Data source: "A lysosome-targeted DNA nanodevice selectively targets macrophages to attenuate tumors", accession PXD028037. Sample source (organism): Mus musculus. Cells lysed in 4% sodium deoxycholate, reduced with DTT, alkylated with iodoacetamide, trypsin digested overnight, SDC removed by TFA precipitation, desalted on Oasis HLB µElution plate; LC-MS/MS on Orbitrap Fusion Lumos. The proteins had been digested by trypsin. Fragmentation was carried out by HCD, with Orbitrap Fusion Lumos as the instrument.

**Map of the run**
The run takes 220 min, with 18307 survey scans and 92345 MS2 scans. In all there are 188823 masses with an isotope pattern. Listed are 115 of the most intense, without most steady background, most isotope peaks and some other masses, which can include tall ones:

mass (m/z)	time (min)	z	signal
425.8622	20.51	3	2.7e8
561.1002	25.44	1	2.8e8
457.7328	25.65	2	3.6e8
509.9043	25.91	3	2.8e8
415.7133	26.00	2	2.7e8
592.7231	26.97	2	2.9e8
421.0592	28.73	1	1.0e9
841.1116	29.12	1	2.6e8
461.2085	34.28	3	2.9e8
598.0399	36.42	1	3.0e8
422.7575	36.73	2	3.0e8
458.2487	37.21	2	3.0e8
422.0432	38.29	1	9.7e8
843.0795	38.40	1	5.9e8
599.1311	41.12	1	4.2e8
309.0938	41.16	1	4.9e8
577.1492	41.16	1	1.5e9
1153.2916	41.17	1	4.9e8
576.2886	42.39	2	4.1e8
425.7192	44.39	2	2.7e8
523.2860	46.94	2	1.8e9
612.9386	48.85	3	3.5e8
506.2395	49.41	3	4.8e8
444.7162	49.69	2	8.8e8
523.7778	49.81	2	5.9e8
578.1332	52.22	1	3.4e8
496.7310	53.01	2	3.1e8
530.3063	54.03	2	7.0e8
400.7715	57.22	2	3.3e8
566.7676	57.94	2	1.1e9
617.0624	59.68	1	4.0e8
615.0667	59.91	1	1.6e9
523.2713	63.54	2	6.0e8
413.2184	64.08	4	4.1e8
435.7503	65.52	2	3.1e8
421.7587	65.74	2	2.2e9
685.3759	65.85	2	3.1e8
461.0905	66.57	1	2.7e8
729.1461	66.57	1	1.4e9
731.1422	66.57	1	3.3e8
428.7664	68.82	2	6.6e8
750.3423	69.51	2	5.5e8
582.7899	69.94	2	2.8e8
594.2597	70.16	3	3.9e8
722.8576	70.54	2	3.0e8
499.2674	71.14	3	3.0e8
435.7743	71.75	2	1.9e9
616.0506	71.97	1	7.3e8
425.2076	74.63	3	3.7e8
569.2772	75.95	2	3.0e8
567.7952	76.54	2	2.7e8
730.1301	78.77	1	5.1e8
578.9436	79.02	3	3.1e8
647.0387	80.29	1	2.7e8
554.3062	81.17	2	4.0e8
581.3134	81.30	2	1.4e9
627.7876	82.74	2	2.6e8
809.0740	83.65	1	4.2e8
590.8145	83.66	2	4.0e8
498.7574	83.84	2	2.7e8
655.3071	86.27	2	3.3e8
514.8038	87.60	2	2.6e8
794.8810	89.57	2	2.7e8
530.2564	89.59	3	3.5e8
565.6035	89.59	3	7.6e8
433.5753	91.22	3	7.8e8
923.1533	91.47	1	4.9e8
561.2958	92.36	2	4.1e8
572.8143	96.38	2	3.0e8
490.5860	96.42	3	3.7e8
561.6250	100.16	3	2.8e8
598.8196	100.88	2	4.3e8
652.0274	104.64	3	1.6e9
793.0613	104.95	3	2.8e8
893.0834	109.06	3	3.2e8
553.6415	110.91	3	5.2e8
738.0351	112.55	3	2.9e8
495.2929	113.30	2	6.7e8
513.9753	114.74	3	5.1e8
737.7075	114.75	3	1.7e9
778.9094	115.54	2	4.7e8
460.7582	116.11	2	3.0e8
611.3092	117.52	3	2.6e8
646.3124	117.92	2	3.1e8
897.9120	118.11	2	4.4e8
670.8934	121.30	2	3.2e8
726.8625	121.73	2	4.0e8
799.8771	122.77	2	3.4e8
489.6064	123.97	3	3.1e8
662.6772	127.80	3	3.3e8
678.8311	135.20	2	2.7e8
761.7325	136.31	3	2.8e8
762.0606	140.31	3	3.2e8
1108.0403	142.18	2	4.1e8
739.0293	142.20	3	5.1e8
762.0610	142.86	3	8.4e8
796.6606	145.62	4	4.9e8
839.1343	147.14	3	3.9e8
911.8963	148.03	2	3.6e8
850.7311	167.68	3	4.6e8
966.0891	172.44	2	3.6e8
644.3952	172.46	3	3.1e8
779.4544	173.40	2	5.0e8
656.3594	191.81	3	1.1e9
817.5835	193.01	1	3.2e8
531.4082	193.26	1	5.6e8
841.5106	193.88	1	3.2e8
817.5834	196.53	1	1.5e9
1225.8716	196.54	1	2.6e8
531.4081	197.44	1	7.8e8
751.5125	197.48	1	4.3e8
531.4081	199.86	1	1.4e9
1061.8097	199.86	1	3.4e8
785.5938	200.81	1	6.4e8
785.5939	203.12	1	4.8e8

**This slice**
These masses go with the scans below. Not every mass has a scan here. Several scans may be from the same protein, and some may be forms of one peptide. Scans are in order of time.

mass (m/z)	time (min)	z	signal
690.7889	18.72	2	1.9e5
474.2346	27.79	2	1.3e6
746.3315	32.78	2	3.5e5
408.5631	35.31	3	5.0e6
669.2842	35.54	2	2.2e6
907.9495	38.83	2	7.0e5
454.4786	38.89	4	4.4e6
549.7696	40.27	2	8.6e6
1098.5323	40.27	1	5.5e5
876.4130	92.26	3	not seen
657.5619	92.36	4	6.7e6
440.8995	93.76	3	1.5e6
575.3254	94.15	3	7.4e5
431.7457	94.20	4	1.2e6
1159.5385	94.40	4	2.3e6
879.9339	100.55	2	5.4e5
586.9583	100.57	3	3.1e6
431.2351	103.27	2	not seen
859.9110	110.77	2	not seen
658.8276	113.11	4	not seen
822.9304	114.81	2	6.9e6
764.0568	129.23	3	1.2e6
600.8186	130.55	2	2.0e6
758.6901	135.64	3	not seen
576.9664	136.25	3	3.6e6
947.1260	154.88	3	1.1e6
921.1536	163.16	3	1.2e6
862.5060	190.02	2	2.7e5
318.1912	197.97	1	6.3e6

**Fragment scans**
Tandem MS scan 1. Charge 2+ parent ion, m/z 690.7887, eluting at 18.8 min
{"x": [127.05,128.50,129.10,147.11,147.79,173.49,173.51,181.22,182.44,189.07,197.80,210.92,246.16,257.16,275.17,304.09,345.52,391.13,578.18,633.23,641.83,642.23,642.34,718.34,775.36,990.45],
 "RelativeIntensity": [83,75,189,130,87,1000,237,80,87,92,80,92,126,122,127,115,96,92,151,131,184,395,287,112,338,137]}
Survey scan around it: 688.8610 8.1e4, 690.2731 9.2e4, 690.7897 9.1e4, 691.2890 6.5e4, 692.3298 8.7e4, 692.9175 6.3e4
Assigned peaks:
m/z 147.11: y1
m/z 275.17: y2
m/z 718.34: y6
m/z 775.36: y7
m/z 990.45: y9
m/z 189.07: b2
m/z 304.09: b3
m/z 391.13: b4
m/z 129.10: y1-H2O
m/z 257.16: y2-H2O
Candidates:
1) MGDSSQGDN[Deamidated]NVQK, probability 0.60
2) MGDSSQGDNN[Deamidated]VQK, probability 0.35
Positional isomers that this scan does not fully resolve.

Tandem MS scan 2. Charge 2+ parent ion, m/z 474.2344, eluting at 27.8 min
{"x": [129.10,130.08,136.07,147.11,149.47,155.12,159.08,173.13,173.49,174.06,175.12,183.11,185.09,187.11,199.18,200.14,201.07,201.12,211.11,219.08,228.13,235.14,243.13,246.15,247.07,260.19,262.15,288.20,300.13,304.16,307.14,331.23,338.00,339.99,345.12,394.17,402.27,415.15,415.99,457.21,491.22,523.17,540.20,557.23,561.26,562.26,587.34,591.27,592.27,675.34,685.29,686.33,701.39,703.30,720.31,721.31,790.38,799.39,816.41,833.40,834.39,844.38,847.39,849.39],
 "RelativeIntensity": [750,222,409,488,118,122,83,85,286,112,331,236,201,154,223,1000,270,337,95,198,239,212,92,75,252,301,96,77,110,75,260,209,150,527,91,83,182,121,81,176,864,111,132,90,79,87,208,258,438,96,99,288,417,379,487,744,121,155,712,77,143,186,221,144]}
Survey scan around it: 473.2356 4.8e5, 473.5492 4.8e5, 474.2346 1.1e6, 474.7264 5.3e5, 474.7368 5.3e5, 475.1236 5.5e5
Assigned peaks:
m/z 147.11: y1
m/z 260.19: y2
m/z 331.23: y3
m/z 402.27: y4
m/z 587.34: y6
m/z 701.39: y7
m/z 816.41: y8
m/z 247.07: b2
m/z 129.10: y1-H2O
m/z 130.08: y1-NH3
m/z 799.39: y8-NH3
m/z 219.08: a2
m/z 300.13: int NNA
m/z 415.15: int DNNA
Candidates:
1) MDNNAAAIK, probability 0.99
Further peaks fit a co-eluting peptide: NLETPSC[Carbamidomethyl]K (2+), giving b2 228.13, y2 307.14, y3 394.17, y4 491.22, y5 592.27, y6 721.31, y7 834.39

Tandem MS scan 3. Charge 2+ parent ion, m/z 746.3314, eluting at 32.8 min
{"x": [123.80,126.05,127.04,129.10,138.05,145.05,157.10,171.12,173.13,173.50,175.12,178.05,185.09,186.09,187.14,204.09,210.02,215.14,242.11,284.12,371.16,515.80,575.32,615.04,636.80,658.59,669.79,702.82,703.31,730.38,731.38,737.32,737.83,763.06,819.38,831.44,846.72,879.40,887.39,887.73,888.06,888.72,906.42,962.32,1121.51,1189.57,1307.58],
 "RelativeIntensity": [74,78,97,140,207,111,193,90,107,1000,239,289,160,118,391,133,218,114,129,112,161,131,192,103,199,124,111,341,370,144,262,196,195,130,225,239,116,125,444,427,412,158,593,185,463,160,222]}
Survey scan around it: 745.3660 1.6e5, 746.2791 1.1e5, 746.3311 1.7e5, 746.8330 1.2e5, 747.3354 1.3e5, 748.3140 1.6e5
Assigned peaks:
m/z 175.12: y1
m/z 575.32: y5
m/z 819.38: y7
m/z 906.42: y8
m/z 1121.51: y10
m/z 1307.58: y12
m/z 702.82: y13++
m/z 185.09: b2
m/z 242.11: b3
m/z 371.16: b4
m/z 157.10: a2
m/z 737.32: p-H2O++
m/z 284.12: int PGE
m/z 703.31: y13++ 13C
Candidates:
1) SPGESQSEDIEASR, probability 0.99

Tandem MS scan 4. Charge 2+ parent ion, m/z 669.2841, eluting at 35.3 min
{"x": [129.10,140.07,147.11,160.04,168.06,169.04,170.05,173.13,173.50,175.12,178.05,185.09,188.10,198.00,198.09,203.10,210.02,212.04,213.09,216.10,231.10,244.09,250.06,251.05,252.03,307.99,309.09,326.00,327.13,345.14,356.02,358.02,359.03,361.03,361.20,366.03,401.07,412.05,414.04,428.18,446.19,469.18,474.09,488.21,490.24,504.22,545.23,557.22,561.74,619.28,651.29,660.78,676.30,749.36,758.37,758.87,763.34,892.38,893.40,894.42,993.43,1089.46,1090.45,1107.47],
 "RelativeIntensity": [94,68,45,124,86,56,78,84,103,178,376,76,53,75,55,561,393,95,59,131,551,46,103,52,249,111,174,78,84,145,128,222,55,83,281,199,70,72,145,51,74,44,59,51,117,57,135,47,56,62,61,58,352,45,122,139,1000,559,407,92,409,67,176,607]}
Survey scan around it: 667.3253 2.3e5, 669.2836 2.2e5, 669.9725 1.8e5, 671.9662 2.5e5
Assigned peaks:
m/z 175.12: y1
m/z 361.20: y2
m/z 490.24: y3
m/z 619.28: y4
m/z 676.30: y5
m/z 763.34: y6
m/z 892.38: y7
m/z 993.43: y8
m/z 1107.47: y9
m/z 231.10: b2
m/z 345.14: b3
m/z 446.19: b4
m/z 488.21: y8-H2O++
m/z 1089.46: y9-H2O
m/z 1090.45: y9-NH3
m/z 545.23: y9-H2O++
m/z 213.09: b2-H2O
m/z 327.13: b3-H2O
m/z 428.18: b4-H2O
m/z 557.22: b5-H2O
m/z 203.10: a2
m/z 660.78: p-NH3++
m/z 188.10: int NT-CO
m/z 198.09: int NT-H2O
m/z 216.10: int NT
m/z 244.09: int EN
Candidates:
1) TENTESGEEWR, probability 0.99

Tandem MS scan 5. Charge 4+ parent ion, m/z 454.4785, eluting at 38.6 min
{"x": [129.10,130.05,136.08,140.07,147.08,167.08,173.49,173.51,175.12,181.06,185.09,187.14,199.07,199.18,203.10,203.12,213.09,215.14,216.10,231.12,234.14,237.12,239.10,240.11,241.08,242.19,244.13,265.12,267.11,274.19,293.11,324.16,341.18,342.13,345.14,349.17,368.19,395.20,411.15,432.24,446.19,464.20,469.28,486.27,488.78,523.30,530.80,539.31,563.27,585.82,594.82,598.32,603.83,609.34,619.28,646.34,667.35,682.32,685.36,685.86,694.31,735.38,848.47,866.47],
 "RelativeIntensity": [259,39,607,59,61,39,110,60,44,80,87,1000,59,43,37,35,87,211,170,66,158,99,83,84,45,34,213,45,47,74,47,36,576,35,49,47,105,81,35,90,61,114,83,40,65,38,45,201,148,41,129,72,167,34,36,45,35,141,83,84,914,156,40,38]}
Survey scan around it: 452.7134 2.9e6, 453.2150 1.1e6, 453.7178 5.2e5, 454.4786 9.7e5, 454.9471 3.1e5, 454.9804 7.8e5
Assigned peaks:
m/z 147.08: y1
m/z 244.13: y2
m/z 341.18: y3
m/z 469.28: y4
m/z 598.32: y5
m/z 735.38: y6
m/z 368.19: y6++
m/z 432.24: y7++
m/z 488.78: y8++
m/z 539.31: y9++
m/z 603.83: y10++
m/z 685.36: y11++
m/z 216.10: b2
m/z 345.14: b3
m/z 446.19: b4
m/z 130.05: y1-NH3
m/z 324.16: y3-NH3
m/z 530.80: y9-NH3++
m/z 594.82: y10-H2O++
m/z 199.07: b2-NH3
m/z 395.20: int KHE
m/z 523.30: int KHEK
m/z 136.08: Y immonium
m/z 685.86: y11++ 13C
Candidates:
1) SQETYETLKHEKPPQ, probability 0.99

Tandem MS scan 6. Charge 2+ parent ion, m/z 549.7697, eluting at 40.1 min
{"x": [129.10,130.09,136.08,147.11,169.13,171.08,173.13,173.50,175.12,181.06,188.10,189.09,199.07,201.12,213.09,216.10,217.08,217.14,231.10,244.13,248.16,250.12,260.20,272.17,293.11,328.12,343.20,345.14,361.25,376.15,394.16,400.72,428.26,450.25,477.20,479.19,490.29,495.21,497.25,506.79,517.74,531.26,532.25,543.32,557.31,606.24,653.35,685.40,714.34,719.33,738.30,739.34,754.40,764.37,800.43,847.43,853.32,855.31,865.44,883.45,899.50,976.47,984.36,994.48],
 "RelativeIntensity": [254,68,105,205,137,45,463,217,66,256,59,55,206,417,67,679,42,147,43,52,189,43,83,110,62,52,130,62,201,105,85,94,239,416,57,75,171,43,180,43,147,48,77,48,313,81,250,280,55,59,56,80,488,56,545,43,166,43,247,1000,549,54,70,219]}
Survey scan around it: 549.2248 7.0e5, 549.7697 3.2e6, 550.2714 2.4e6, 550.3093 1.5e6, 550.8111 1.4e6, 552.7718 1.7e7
Assigned peaks:
m/z 147.11: y1
m/z 260.20: y2
m/z 361.25: y3
m/z 490.29: y4
m/z 653.35: y5
m/z 754.40: y6
m/z 883.45: y7
m/z 216.10: b2
m/z 345.14: b3
m/z 738.30: b6
m/z 129.10: y1-H2O
m/z 130.09: y1-NH3
m/z 865.44: y7-H2O
m/z 994.48: y8-NH3
m/z 497.25: y8-H2O++
m/z 199.07: b2-NH3
m/z 328.12: b3-NH3
m/z 188.10: a2
m/z 376.15: int ETY-H2O
m/z 394.16: int ETY
m/z 495.21: int TYET
m/z 136.08: Y immonium
Candidates:
1) SQETYETLK, probability 0.99
Further peaks fit a co-eluting peptide: SIVDKEGVPR (2+), giving y1 175.12, b2 201.12, y2 272.17, y4 428.26, y5 557.31, y6 685.40, y7 800.43, y8 899.50

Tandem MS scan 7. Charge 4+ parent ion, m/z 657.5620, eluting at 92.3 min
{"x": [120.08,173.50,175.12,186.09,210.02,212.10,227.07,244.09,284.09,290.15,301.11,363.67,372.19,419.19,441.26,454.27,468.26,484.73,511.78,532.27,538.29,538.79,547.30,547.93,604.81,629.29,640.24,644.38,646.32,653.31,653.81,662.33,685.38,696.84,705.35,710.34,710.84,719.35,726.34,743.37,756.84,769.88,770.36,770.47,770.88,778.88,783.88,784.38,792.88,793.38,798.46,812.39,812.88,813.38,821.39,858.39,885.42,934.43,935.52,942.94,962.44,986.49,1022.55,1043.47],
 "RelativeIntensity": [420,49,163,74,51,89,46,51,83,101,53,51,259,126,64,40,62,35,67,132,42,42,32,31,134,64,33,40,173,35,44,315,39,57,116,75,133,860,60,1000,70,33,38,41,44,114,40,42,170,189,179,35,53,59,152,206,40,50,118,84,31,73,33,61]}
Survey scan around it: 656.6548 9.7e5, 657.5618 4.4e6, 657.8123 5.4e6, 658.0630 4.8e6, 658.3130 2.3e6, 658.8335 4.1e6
Assigned peaks:
m/z 175.12: y1
m/z 290.15: y2
m/z 419.19: y3
m/z 532.27: y4
m/z 646.32: y5
m/z 743.37: y6
m/z 372.19: y6++
m/z 858.39: y7
m/z 1043.47: y9
m/z 441.26: b4
m/z 685.38: b6
m/z 798.46: b7
m/z 935.52: b8
m/z 468.26: b8++
m/z 1022.55: b9
m/z 511.78: b9++
m/z 547.30: b10++
m/z 604.81: b11++
m/z 662.33: b12++
m/z 719.35: b13++
m/z 792.88: b14++
m/z 821.39: b15++
m/z 547.93: b15+++
m/z 885.42: b16++
m/z 942.94: b17++
m/z 629.29: y5-NH3
m/z 726.34: y6-NH3
m/z 363.67: y6-NH3++
m/z 484.73: y8-H2O++
m/z 538.29: b10-H2O++
m/z 653.81: b12-NH3++
m/z 710.34: b13-H2O++
m/z 710.84: b13-NH3++
m/z 783.88: b14-H2O++
m/z 812.39: b15-H2O++
m/z 812.88: b15-NH3++
m/z 934.43: b17-NH3++
m/z 186.09: int GQ
m/z 212.10: int PN
m/z 244.09: int QD
m/z 301.11: int GQD
m/z 120.08: F immonium
m/z 538.79: b10-H2O++ 13C
m/z 784.38: b14-H2O++ 13C
m/z 793.38: b14++ 13C
m/z 813.38: b15-NH3++ 13C
Candidates:
1) GNLRPFIHSADDNFGQDPNIEDR, probability 0.99

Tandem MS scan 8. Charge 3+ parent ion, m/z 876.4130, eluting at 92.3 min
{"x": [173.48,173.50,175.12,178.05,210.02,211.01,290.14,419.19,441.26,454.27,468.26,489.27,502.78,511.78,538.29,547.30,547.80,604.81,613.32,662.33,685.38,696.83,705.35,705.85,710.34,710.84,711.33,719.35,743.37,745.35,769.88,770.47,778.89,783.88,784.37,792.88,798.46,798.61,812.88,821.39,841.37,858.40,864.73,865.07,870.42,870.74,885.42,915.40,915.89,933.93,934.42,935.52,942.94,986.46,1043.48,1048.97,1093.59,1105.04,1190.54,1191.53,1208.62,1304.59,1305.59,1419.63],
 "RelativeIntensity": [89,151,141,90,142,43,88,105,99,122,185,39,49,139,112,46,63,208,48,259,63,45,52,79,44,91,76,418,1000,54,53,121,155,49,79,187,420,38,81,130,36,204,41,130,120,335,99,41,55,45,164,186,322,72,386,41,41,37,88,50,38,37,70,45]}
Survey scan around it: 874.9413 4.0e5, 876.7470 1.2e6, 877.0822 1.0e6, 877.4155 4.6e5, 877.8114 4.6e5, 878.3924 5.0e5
The same neutral mass as scan 7, in a different charge state and at about the same time. The peaks in common include scan 7's b16++, b17++, y1, y2, y3, y6, y7 and y9.
Assigned peaks:
m/z 175.12: y1
m/z 290.14: y2
m/z 419.19: y3
m/z 743.37: y6
m/z 858.40: y7
m/z 986.46: y8
m/z 1043.48: y9
m/z 1190.54: y10
m/z 1304.59: y11
m/z 441.26: b4
m/z 685.38: b6
m/z 798.46: b7
m/z 935.52: b8
m/z 468.26: b8++
m/z 511.78: b9++
m/z 1093.59: b10
m/z 547.30: b10++
m/z 1208.62: b11
m/z 604.81: b11++
m/z 662.33: b12++
m/z 719.35: b13++
m/z 792.88: b14++
m/z 821.39: b15++
m/z 885.42: b16++
m/z 942.94: b17++
m/z 841.37: y7-NH3
m/z 502.78: b9-H2O++
m/z 538.29: b10-H2O++
m/z 710.34: b13-H2O++
m/z 710.84: b13-NH3++
m/z 783.88: b14-H2O++
m/z 784.37: b14-NH3++
m/z 812.88: b15-NH3++
m/z 933.93: b17-H2O++
m/z 934.42: b17-NH3++
m/z 770.47: a7
m/z 870.42: p-H2O+++
m/z 870.74: p-NH3+++
Candidates:
1) GNLRPFIHSADDNFGQDPNIEDR, probability 0.99

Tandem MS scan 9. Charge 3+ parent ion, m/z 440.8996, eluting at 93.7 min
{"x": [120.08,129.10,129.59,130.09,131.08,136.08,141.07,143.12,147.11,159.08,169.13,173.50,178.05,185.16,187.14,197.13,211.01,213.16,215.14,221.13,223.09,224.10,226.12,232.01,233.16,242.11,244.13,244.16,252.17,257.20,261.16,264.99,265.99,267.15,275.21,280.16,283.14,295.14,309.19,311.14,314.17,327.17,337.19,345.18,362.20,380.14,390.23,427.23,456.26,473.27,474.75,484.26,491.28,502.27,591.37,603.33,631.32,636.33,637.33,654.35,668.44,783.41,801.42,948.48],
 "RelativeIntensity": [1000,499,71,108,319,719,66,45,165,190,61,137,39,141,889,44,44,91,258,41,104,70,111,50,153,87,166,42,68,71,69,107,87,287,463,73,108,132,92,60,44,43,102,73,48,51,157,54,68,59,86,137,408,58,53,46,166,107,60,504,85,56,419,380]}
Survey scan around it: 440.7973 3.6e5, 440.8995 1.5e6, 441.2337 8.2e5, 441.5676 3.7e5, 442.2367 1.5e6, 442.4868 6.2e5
Assigned peaks:
m/z 147.11: y1
m/z 275.21: y2
m/z 390.23: y3
m/z 491.28: y4
m/z 654.35: y5
m/z 801.42: y6
m/z 948.48: y7
m/z 474.75: y7++
m/z 159.08: b2
m/z 129.10: y1-H2O
m/z 130.09: y1-NH3
m/z 257.20: y2-H2O
m/z 129.59: y2-NH3++
m/z 473.27: y4-H2O
m/z 636.33: y5-H2O
m/z 637.33: y5-NH3
m/z 783.41: y6-H2O
m/z 141.07: b2-H2O
m/z 242.11: b3-H2O
m/z 502.27: b5-H2O
m/z 131.08: a2
m/z 187.14: int TL-CO
m/z 197.13: int TL-H2O
m/z 215.14: int TL
m/z 233.16: int LF-CO
m/z 244.13: int DK
m/z 261.16: int LF
m/z 267.15: int FF-CO
m/z 283.14: int FY-CO
m/z 295.14: int FF
m/z 311.14: int FY
m/z 327.17: int TDK-H2O
m/z 345.18: int TDK
m/z 362.20: int TLF
m/z 380.14: int YTD
m/z 120.08: F immonium
m/z 136.08: Y immonium
Candidates:
1) GTTLFFYTDKK, probability 0.99

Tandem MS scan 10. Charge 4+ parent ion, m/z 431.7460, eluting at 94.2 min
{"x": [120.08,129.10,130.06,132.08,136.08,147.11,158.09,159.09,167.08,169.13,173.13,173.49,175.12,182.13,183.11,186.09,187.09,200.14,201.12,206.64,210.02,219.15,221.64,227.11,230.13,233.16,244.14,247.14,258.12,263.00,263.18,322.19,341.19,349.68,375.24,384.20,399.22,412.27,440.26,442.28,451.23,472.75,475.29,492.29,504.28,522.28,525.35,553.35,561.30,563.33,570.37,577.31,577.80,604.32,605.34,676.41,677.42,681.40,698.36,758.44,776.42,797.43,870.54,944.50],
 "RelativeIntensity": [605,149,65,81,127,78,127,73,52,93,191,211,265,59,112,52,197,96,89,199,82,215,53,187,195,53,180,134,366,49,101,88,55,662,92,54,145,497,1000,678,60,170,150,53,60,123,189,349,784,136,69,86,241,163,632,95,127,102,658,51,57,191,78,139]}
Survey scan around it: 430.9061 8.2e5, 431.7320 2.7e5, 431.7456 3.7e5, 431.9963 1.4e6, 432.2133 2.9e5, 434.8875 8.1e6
Assigned peaks:
m/z 175.12: y1
m/z 375.24: y3
m/z 504.28: y4
m/z 561.30: y5
m/z 698.36: y6
m/z 349.68: y6++
m/z 797.43: y7
m/z 399.22: y7++
m/z 944.50: y8
m/z 472.75: y8++
m/z 522.28: y9++
m/z 244.14: b2
m/z 341.19: b3
m/z 440.26: b4
m/z 553.35: b5
m/z 681.40: b6
m/z 158.09: y1-NH3
m/z 577.31: y10-H2O++
m/z 577.80: y10-NH3++
m/z 227.11: b2-NH3
m/z 412.27: a4
m/z 525.35: a5
m/z 173.13: int SL-CO
m/z 183.11: int SL-H2O
m/z 201.12: int SL
m/z 219.15: int VF-CO
m/z 247.14: int VF
m/z 384.20: int FVH
m/z 120.08: F immonium
Candidates:
1) SRPVLQVFVHGESLR, probability 0.99

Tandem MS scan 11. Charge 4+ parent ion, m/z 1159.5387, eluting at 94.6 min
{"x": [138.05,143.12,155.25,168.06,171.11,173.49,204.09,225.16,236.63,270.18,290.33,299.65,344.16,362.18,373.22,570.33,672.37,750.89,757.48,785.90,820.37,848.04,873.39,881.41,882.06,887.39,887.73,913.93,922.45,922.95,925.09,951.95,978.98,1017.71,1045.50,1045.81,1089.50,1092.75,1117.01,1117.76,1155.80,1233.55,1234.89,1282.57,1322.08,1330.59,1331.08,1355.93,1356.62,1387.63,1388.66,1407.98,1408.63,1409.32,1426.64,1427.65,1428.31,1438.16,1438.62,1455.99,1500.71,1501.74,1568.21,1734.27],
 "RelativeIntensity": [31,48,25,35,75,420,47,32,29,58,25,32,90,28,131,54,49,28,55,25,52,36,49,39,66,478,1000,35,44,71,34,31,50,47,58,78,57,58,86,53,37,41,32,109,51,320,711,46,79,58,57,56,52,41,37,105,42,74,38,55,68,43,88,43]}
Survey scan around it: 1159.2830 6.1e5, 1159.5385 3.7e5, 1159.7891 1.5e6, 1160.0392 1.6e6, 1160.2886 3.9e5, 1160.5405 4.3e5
Assigned peaks: none
Candidates: no reliable match

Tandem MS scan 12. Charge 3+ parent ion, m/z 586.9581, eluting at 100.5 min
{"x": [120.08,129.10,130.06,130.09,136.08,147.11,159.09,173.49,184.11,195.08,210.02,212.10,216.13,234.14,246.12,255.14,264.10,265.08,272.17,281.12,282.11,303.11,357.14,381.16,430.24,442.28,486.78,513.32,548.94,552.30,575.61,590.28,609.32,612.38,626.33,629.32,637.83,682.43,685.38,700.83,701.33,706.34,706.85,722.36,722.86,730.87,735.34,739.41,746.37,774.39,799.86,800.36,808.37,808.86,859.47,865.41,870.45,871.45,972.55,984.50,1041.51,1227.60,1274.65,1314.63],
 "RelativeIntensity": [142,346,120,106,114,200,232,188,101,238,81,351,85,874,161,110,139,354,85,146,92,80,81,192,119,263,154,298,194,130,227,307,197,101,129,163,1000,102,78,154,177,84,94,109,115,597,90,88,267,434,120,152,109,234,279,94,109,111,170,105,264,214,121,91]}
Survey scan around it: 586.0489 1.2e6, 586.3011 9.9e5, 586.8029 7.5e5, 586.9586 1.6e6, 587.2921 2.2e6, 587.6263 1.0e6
Assigned peaks:
m/z 147.11: y1
m/z 234.14: y2
m/z 590.28: y6
m/z 746.37: y7
m/z 859.47: y8
m/z 430.24: y8++
m/z 972.55: y9
m/z 486.78: y9++
m/z 552.30: y10++
m/z 609.32: y11++
m/z 1274.65: y12
m/z 637.83: y12++
m/z 730.87: y13++
m/z 774.39: y14++
m/z 548.94: y15+++
m/z 212.10: b2
m/z 129.10: y1-H2O
m/z 130.09: y1-NH3
m/z 216.13: y2-H2O
m/z 629.32: y12-NH3++
m/z 722.36: y13-NH3++
m/z 195.08: b2-NH3
m/z 281.12: b3-H2O
m/z 282.11: b3-NH3
m/z 184.11: a2
m/z 303.11: int GNM
m/z 357.14: int PGSD
m/z 159.09: W immonium
m/z 722.86: y13-NH3++ 13C
Candidates:
1) NPSWGNMILRPGSDSK, probability 0.99

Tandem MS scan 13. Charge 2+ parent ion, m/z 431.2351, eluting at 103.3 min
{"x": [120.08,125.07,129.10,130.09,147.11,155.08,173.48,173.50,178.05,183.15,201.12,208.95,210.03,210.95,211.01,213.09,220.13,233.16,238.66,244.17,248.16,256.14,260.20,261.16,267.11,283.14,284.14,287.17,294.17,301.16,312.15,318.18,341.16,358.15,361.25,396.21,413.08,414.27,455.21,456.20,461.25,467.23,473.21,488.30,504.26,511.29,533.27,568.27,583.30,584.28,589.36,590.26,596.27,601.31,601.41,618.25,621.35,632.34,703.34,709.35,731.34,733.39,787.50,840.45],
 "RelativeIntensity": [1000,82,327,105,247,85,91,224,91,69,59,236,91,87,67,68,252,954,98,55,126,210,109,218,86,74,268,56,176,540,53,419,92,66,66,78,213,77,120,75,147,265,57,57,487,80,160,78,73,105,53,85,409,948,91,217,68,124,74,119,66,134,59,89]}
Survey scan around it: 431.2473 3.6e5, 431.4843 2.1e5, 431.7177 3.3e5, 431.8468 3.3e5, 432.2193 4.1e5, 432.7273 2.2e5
Assigned peaks:
m/z 147.11: y1
m/z 318.18: y3
m/z 504.26: y4
m/z 301.16: y5++
m/z 261.16: b2
m/z 601.31: b5
m/z 129.10: y1-H2O
m/z 130.09: y1-NH3
m/z 584.28: y5-NH3
m/z 731.34: y6-NH3
m/z 583.30: b5-H2O
m/z 233.16: a2
m/z 256.14: int PW-CO
m/z 284.14: int PW
m/z 341.16: int PWG
m/z 455.21: int PWGN
m/z 120.08: F immonium
Candidates:
1) LFPWGNK, probability 0.99

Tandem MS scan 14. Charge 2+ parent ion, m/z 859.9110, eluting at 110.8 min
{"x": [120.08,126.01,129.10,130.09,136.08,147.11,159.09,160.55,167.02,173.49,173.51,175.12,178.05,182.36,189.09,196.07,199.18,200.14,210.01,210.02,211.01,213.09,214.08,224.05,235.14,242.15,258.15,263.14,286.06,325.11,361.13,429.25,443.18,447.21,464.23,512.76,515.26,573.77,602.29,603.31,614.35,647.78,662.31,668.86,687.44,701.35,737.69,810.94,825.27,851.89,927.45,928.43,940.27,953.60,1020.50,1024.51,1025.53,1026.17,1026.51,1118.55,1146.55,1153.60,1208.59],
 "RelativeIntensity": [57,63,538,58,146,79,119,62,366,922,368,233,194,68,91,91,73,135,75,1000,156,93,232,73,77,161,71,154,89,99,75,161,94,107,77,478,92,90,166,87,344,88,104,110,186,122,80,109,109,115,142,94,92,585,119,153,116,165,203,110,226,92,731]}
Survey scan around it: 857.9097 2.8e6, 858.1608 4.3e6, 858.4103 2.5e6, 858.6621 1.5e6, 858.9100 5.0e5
Assigned peaks: none
Candidates: unknown

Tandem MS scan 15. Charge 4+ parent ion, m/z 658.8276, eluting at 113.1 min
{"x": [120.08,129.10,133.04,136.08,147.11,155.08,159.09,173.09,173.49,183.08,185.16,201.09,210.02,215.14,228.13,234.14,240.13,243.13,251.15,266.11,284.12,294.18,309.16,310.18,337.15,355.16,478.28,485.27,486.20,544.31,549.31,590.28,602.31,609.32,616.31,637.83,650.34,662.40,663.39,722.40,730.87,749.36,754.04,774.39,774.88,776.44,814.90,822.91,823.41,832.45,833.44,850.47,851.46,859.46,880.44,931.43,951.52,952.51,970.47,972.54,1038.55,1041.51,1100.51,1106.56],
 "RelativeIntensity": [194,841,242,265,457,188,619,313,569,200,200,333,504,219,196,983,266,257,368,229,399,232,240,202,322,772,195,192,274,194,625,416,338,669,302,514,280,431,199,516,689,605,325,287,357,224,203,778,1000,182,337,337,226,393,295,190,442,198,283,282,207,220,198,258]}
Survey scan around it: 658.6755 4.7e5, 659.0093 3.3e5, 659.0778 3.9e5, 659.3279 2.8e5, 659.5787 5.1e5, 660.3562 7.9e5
Against scan 12, the neutral mass is about 873.43 Da heavier. Recurring here: that scan's y2, y6, y8, y9, y11++, y12++, y13++ and y14++.
Assigned peaks:
m/z 147.11: y1
m/z 234.14: y2
m/z 590.28: y6
m/z 859.46: y8
m/z 972.54: y9
m/z 609.32: y11++
m/z 637.83: y12++
m/z 730.87: y13++
m/z 774.39: y14++
m/z 822.91: y15++
m/z 754.04: y20+++
m/z 201.09: b2
m/z 129.10: y1-H2O
m/z 183.08: b2-H2O
m/z 284.12: b3-H2O
m/z 355.16: b4-H2O
m/z 486.20: b5-H2O
m/z 970.47: b9-H2O
m/z 173.09: a2
m/z 485.27: int LEKN
m/z 159.09: W immonium
m/z 774.88: y14++ 13C
m/z 823.41: y15++ 13C
Candidates:
1) EATAMLEKNPSWGNMILRPGSDSK, probability 0.99
Further peaks fit a co-eluting peptide: IHNLALNC[Carbamidomethyl]STQLADLYK (3+), giving b2 251.15, y2 310.18, b4 478.28, b5 549.31, b6 662.40, b7 776.44, y7 850.47, y8 951.52

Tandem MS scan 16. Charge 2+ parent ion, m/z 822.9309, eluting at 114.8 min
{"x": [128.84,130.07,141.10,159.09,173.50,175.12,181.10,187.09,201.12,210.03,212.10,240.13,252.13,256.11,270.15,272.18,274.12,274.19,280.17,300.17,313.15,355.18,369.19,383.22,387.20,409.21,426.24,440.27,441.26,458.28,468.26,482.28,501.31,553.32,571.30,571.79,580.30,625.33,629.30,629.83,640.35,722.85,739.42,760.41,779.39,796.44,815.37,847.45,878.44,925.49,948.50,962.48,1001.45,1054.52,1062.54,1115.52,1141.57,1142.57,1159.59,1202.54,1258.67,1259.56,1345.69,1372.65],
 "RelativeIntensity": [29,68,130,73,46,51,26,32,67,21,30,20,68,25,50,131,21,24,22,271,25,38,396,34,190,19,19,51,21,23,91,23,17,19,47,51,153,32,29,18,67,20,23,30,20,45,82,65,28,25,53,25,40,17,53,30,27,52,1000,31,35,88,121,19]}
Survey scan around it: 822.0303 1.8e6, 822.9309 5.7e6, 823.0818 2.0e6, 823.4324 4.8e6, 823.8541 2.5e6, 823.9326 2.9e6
Assigned peaks:
m/z 175.12: y1
m/z 274.19: y2
m/z 501.31: y4
m/z 760.41: y6
m/z 847.45: y7
m/z 948.50: y8
m/z 1062.54: y9
m/z 1159.59: y10
m/z 580.30: y10++
m/z 1258.67: y11
m/z 629.83: y11++
m/z 1345.69: y12
m/z 300.17: b2
m/z 387.20: b3
m/z 1141.57: y10-H2O
m/z 1142.57: y10-NH3
m/z 571.30: y10-H2O++
m/z 571.79: y10-NH3++
m/z 369.19: b3-H2O
m/z 468.26: b4-H2O
m/z 272.18: a2
m/z 212.10: int PN
m/z 256.11: int WS-H2O
m/z 274.12: int WS
m/z 313.15: int PNT
m/z 159.09: W immonium
Candidates:
1) IWSVPNTSC[Carbamidomethyl]VQVVR, probability 0.99
Further peaks fit a co-eluting peptide: DLPTVQQALQSGSSEEGVSAVAHR (3+), giving y3 383.22, y4 482.28, y5 553.32, y6 640.35, y7 739.42, y8 796.44, y9 925.49, y10 1054.52, y14 1372.65

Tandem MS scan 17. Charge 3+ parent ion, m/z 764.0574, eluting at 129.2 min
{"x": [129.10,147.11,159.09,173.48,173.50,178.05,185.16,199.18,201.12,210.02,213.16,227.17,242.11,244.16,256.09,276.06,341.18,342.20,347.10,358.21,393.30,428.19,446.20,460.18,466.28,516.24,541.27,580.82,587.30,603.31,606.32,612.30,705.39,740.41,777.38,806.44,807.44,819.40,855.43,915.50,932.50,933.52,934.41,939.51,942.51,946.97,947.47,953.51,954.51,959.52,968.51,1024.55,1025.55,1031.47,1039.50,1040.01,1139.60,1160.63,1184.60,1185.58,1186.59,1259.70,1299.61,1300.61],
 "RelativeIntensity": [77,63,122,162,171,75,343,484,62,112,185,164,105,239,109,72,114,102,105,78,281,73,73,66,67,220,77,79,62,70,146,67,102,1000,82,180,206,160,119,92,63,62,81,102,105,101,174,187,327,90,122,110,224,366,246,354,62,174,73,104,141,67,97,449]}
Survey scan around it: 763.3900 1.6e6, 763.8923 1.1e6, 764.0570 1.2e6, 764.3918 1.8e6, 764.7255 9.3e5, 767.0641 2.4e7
Assigned peaks:
m/z 147.11: y1
m/z 603.31: y6
m/z 934.41: y9
m/z 1031.47: y10
m/z 516.24: y10++
m/z 946.97: y19++
m/z 1039.50: y21++
m/z 213.16: b2
m/z 1160.63: b12
m/z 1259.70: b13
m/z 129.10: y1-H2O
m/z 201.12: y2-NH3
m/z 185.16: a2
m/z 947.47: y19++ 13C
m/z 1040.01: y21++ 13C
Candidates:
1) LVGQGATAVLLDVPDSEGEAQAK with a sodium ion in place of a proton (+21.982 Da); the site is not settled, probability 0.40
2) anything else, probability 0.60

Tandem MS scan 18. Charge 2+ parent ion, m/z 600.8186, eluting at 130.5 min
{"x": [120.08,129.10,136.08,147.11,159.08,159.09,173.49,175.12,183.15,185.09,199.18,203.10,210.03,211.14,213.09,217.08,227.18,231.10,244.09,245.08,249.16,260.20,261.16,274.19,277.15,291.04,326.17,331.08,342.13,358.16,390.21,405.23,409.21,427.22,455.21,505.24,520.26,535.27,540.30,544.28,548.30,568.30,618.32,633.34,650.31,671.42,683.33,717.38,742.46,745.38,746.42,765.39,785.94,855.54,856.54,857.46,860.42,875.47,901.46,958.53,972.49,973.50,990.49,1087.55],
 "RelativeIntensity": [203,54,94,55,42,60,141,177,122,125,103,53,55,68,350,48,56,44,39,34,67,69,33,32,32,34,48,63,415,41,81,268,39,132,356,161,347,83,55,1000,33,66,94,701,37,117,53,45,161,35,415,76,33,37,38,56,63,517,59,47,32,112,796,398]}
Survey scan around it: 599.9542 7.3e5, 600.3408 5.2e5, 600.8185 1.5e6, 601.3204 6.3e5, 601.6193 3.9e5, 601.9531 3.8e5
Assigned peaks:
m/z 175.12: y1
m/z 274.19: y2
m/z 405.23: y3
m/z 520.26: y4
m/z 633.34: y5
m/z 746.42: y6
m/z 875.47: y7
m/z 990.49: y8
m/z 1087.55: y9
m/z 544.28: y9++
m/z 211.14: b2
m/z 326.17: b3
m/z 455.21: b4
m/z 568.30: b5
m/z 857.46: y7-H2O
m/z 972.49: y8-H2O
m/z 535.27: y9-H2O++
m/z 183.15: a2
m/z 427.22: a4
m/z 540.30: a5
m/z 185.09: int PD-CO
m/z 199.18: int II-CO
m/z 213.09: int PD
m/z 217.08: int DE-CO
m/z 227.18: int II
m/z 245.08: int DE
m/z 342.13: int PDE
m/z 358.16: int DEI
m/z 683.33: int PDEIID
Candidates:
1) IPDEIIDMVR, probability 0.99

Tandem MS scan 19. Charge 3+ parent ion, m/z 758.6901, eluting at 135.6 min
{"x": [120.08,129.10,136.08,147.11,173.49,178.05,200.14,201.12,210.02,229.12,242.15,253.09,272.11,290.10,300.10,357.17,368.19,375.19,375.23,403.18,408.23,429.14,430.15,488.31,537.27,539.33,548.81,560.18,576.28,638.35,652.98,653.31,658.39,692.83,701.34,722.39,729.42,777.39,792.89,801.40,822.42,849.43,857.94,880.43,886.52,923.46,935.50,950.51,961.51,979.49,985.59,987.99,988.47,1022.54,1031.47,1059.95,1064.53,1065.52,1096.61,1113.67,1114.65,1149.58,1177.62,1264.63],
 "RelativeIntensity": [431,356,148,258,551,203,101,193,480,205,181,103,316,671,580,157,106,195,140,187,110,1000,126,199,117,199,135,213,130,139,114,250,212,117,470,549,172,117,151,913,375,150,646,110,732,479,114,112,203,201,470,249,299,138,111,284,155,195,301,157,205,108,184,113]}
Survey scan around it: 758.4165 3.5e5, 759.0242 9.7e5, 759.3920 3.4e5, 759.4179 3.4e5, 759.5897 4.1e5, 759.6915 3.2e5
Assigned peaks:
m/z 147.11: y1
m/z 408.23: y3
m/z 537.27: y4
m/z 722.39: y6
m/z 1149.58: y10
m/z 1264.63: y11
m/z 701.34: y12++
m/z 801.40: y14++
m/z 857.94: y15++
m/z 923.46: y16++
m/z 987.99: y17++
m/z 300.10: b3
m/z 429.14: b4
m/z 560.18: b5
m/z 129.10: y1-H2O
m/z 692.83: y12-NH3++
m/z 792.89: y14-NH3++
m/z 849.43: y15-NH3++
m/z 979.49: y17-NH3++
m/z 272.11: a3
m/z 201.12: int LS
m/z 229.12: int VE
m/z 253.09: int HD
m/z 120.08: F immonium
Candidates:
1) C[Pyro-carbamidomethyl]GVEMLSLHDAENIGKENFK, probability 0.70
2) anything else, probability 0.30

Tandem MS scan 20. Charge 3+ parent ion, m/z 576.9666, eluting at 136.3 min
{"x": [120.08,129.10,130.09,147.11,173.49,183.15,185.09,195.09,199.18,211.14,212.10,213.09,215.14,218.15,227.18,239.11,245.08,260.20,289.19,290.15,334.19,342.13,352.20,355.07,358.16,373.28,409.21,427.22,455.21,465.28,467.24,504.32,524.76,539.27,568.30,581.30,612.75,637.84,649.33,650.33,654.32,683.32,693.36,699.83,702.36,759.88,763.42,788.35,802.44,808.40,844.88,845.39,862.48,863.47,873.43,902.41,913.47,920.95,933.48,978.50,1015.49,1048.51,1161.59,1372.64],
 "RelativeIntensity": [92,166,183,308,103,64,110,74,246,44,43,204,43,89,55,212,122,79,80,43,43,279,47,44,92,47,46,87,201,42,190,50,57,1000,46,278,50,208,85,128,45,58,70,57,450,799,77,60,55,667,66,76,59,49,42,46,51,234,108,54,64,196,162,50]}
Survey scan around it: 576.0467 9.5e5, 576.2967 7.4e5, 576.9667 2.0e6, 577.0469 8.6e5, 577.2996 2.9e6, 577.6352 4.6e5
Relative to scan 18, the neutral mass is about 528.26 Da heavier. The peaks in common include scan 18's b2, b4 and b5. Shifted by that mass, divided by the ion's charge: scan 18's y2 to 802.44 (y7 here), y3 to 933.48 (y8 here), y4 to 1048.51 (y9 here), y5 to 1161.59 (y10 here), y9++ to 808.40 (y14++ here).
Assigned peaks:
m/z 147.11: y1
m/z 218.15: y2
m/z 289.19: y3
m/z 802.44: y7
m/z 933.48: y8
m/z 467.24: y8++
m/z 1048.51: y9
m/z 524.76: y9++
m/z 1161.59: y10
m/z 581.30: y10++
m/z 637.84: y11++
m/z 702.36: y12++
m/z 759.88: y13++
m/z 808.40: y14++
m/z 539.27: y14+++
m/z 211.14: b2
m/z 455.21: b4
m/z 568.30: b5
m/z 129.10: y1-H2O
m/z 130.09: y1-NH3
m/z 693.36: y12-H2O++
m/z 183.15: a2
m/z 427.22: a4
m/z 185.09: int PD-CO
m/z 199.18: int II-CO
m/z 213.09: int PD
m/z 227.18: int II
m/z 245.08: int DE
m/z 342.13: int PDE
m/z 358.16: int DEI
m/z 683.32: int PDEIID
Candidates:
1) IPDEIIDMVREEAAK, probability 0.99

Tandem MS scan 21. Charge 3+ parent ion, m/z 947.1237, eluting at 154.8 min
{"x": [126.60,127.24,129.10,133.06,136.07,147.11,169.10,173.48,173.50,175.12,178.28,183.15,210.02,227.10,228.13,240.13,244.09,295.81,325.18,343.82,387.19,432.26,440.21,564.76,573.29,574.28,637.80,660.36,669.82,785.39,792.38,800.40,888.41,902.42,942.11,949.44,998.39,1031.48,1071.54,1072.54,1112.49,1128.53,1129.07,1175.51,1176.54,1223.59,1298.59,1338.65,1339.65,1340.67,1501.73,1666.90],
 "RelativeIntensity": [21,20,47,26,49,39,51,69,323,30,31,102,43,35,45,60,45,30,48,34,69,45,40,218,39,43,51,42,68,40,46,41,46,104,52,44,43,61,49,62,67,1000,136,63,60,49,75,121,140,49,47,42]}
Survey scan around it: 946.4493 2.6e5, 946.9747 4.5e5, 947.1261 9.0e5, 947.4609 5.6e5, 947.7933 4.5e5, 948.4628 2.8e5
Assigned peaks:
m/z 175.12: y1
m/z 432.26: y4
m/z 902.42: y7
m/z 1031.48: y8
m/z 1128.53: y9
m/z 564.76: y9++
m/z 1338.65: y11
m/z 669.82: y11++
m/z 387.19: b3
m/z 1175.51: b10
m/z 637.80: b11++
m/z 1501.73: b13
m/z 1223.59: y10-H2O
m/z 240.13: b2-H2O
m/z 227.10: int EP
m/z 228.13: int VQ
m/z 325.18: int PVQ
m/z 440.21: int PVQD
m/z 136.07: Y immonium
m/z 1339.65: y11 13C
Candidates:
1) EKEPVQDYADVLNPLPEC[Carbamidomethyl]FYAVSR, probability 0.90

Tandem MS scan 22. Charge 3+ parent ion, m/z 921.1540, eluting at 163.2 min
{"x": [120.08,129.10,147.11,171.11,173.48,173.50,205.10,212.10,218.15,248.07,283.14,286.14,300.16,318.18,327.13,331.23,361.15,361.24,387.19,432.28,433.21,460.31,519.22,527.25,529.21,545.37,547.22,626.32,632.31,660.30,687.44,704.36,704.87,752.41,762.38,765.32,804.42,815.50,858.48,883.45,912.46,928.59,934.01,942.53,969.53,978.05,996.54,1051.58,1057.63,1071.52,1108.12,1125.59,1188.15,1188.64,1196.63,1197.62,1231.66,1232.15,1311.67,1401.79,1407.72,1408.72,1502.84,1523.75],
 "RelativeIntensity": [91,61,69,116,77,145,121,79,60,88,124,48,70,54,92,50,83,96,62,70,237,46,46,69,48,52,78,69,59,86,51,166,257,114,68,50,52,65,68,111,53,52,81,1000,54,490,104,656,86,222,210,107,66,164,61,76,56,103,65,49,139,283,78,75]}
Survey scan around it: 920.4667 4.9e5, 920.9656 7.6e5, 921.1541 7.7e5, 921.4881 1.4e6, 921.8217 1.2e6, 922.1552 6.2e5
Assigned peaks:
m/z 147.11: y1
m/z 218.15: y2
m/z 331.23: y3
m/z 432.28: y4
m/z 545.37: y5
m/z 687.44: y7
m/z 815.50: y8
m/z 928.59: y9
m/z 1057.63: y10
m/z 1401.79: y13
m/z 1502.84: y14
m/z 858.48: y16++
m/z 942.53: y18++
m/z 978.05: y19++
m/z 1051.58: y20++
m/z 1108.12: y21++
m/z 1188.15: y22++
m/z 1231.66: y23++
m/z 883.45: y25+++
m/z 171.11: b2
m/z 300.16: b3
m/z 387.19: b4
m/z 547.22: b5
m/z 660.30: b6
m/z 129.10: y1-H2O
m/z 934.01: y18-NH3++
m/z 969.53: y19-NH3++
m/z 529.21: b5-H2O
m/z 519.22: a5
m/z 632.31: a6
m/z 248.07: int SC[Carbamidomethyl]
m/z 283.14: int PAN
m/z 361.15: int SC[Carbamidomethyl]I
m/z 120.08: F immonium
m/z 1188.64: y22++ 13C
m/z 1232.15: y23++ 13C
Candidates:
1) LGESC[Carbamidomethyl]IFAPANVTSEKEIQAALTLAK, probability 0.99
Further peaks fit a co-eluting peptide: FGIDPNAELMYEVTLK (2+), giving b2 205.10, b3 318.18, y3 361.24, b4 433.21, y4 460.31, y6 752.41, y8 996.54, y9 1125.59, y10 1196.63, y12 1407.72

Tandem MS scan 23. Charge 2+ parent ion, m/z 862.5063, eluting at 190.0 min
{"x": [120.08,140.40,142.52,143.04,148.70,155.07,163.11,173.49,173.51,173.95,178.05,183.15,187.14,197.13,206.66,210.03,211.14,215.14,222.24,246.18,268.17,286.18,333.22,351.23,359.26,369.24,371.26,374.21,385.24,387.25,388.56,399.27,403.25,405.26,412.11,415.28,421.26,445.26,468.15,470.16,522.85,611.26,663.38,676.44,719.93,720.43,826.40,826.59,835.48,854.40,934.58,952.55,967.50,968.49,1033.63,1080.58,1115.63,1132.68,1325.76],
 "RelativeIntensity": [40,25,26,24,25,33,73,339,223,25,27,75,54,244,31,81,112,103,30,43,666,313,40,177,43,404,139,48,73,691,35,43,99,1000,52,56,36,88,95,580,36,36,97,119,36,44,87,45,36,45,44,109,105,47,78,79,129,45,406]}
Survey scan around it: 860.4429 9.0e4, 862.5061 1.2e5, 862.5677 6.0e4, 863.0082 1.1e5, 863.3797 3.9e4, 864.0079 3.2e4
Assigned peaks:
m/z 246.18: y2
m/z 359.26: y3
m/z 676.44: y6
m/z 403.25: y7++
m/z 952.55: y8
m/z 1115.63: y9
m/z 1325.76: y11
m/z 663.38: y11++
m/z 719.93: y12++
m/z 215.14: b2
m/z 286.18: b3
m/z 399.27: b4
m/z 197.13: b2-H2O
m/z 268.17: b3-H2O
m/z 187.14: a2
m/z 371.26: a4
m/z 374.21: int PLY
m/z 120.08: F immonium
m/z 720.43: y12++ 13C
Candidates:
1) ITALPLYFEGFLLVK, probability 0.99

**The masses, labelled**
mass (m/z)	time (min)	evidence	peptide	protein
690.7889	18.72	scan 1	MGDSSQGDN[Deamidated]NVQK (site uncertain)	Ube3a
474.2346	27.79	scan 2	MDNNAAAIK	Ube3a
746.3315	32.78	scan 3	SPGESQSEDIEASR	Ube3a
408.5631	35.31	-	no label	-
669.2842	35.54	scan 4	TENTESGEEWR	Stap1
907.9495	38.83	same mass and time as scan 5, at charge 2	SQETYETLKHEKPPQ	Fcer1g
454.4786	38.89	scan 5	SQETYETLKHEKPPQ	Fcer1g
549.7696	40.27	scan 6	SQETYETLK	Fcer1g
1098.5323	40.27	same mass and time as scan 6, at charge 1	SQETYETLK	Fcer1g
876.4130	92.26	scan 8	GNLRPFIHSADDNFGQDPNIEDR	Stap1
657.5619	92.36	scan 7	GNLRPFIHSADDNFGQDPNIEDR	Stap1
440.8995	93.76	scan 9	GTTLFFYTDKK	Stap1
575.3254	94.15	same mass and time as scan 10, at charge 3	SRPVLQVFVHGESLR	Acsl5
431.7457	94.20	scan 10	SRPVLQVFVHGESLR	Acsl5
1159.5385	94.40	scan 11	no label	-
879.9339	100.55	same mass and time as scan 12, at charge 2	NPSWGNMILRPGSDSK	Stap1
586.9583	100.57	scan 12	NPSWGNMILRPGSDSK	Stap1
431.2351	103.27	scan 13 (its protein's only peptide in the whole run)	LFPWGNK	Sumf1 (rests on one peptide)
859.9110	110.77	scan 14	no label	-
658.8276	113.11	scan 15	EATAMLEKNPSWGNMILRPGSDSK	Stap1
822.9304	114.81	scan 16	IWSVPNTSC[Carbamidomethyl]VQVVR	Prpf19
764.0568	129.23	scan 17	LVGQGATAVLLDVPDSEGEAQAK and a sodium ion in place of a proton (+21.982 Da), position not fixed by the fragments (only a guess)	a variant or close relative of Hsd17b10, if the peptide is right
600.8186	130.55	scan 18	IPDEIIDMVR	Lsm4
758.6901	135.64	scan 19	C[Pyro-carbamidomethyl]GVEMLSLHDAENIGKENFK (uncertain)	Acsl5, if the peptide is right
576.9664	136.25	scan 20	IPDEIIDMVREEAAK	Lsm4
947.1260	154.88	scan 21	EKEPVQDYADVLNPLPEC[Carbamidomethyl]FYAVSR	Stap1
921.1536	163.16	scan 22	LGESC[Carbamidomethyl]IFAPANVTSEKEIQAALTLAK	Hsd17b10
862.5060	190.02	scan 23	ITALPLYFEGFLLVK	Stap1
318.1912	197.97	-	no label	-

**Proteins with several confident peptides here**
- Scans 1, 2 and 3: 3 peptides of Ubiquitin-protein ligase E3A (Ube3a, O08759). These scans cover residues 8-21, 61-69 and 209-221 of its 870 residues.
- Scans 4, 7, 8, 9, 12, 15, 21 and 23: 7 peptides of Signal-transducing adaptor protein 1 (Stap1, Q9JM90). These scans cover residues 21-35, 51-61, 103-113, 163-186, 188-211 and 264-286 of its 297 residues.
- Scans 5 and 6: 2 peptides of High affinity immunoglobulin epsilon receptor subunit gamma (Fcer1g, P20491). These scans cover residues 72-86 of its 86 residues.
- Scans 18 and 20: 2 peptides of U6 snRNA-associated Sm-like protein LSm4 (Lsm4, Q9QXA5). These scans cover residues 71-85 of its 137 residues.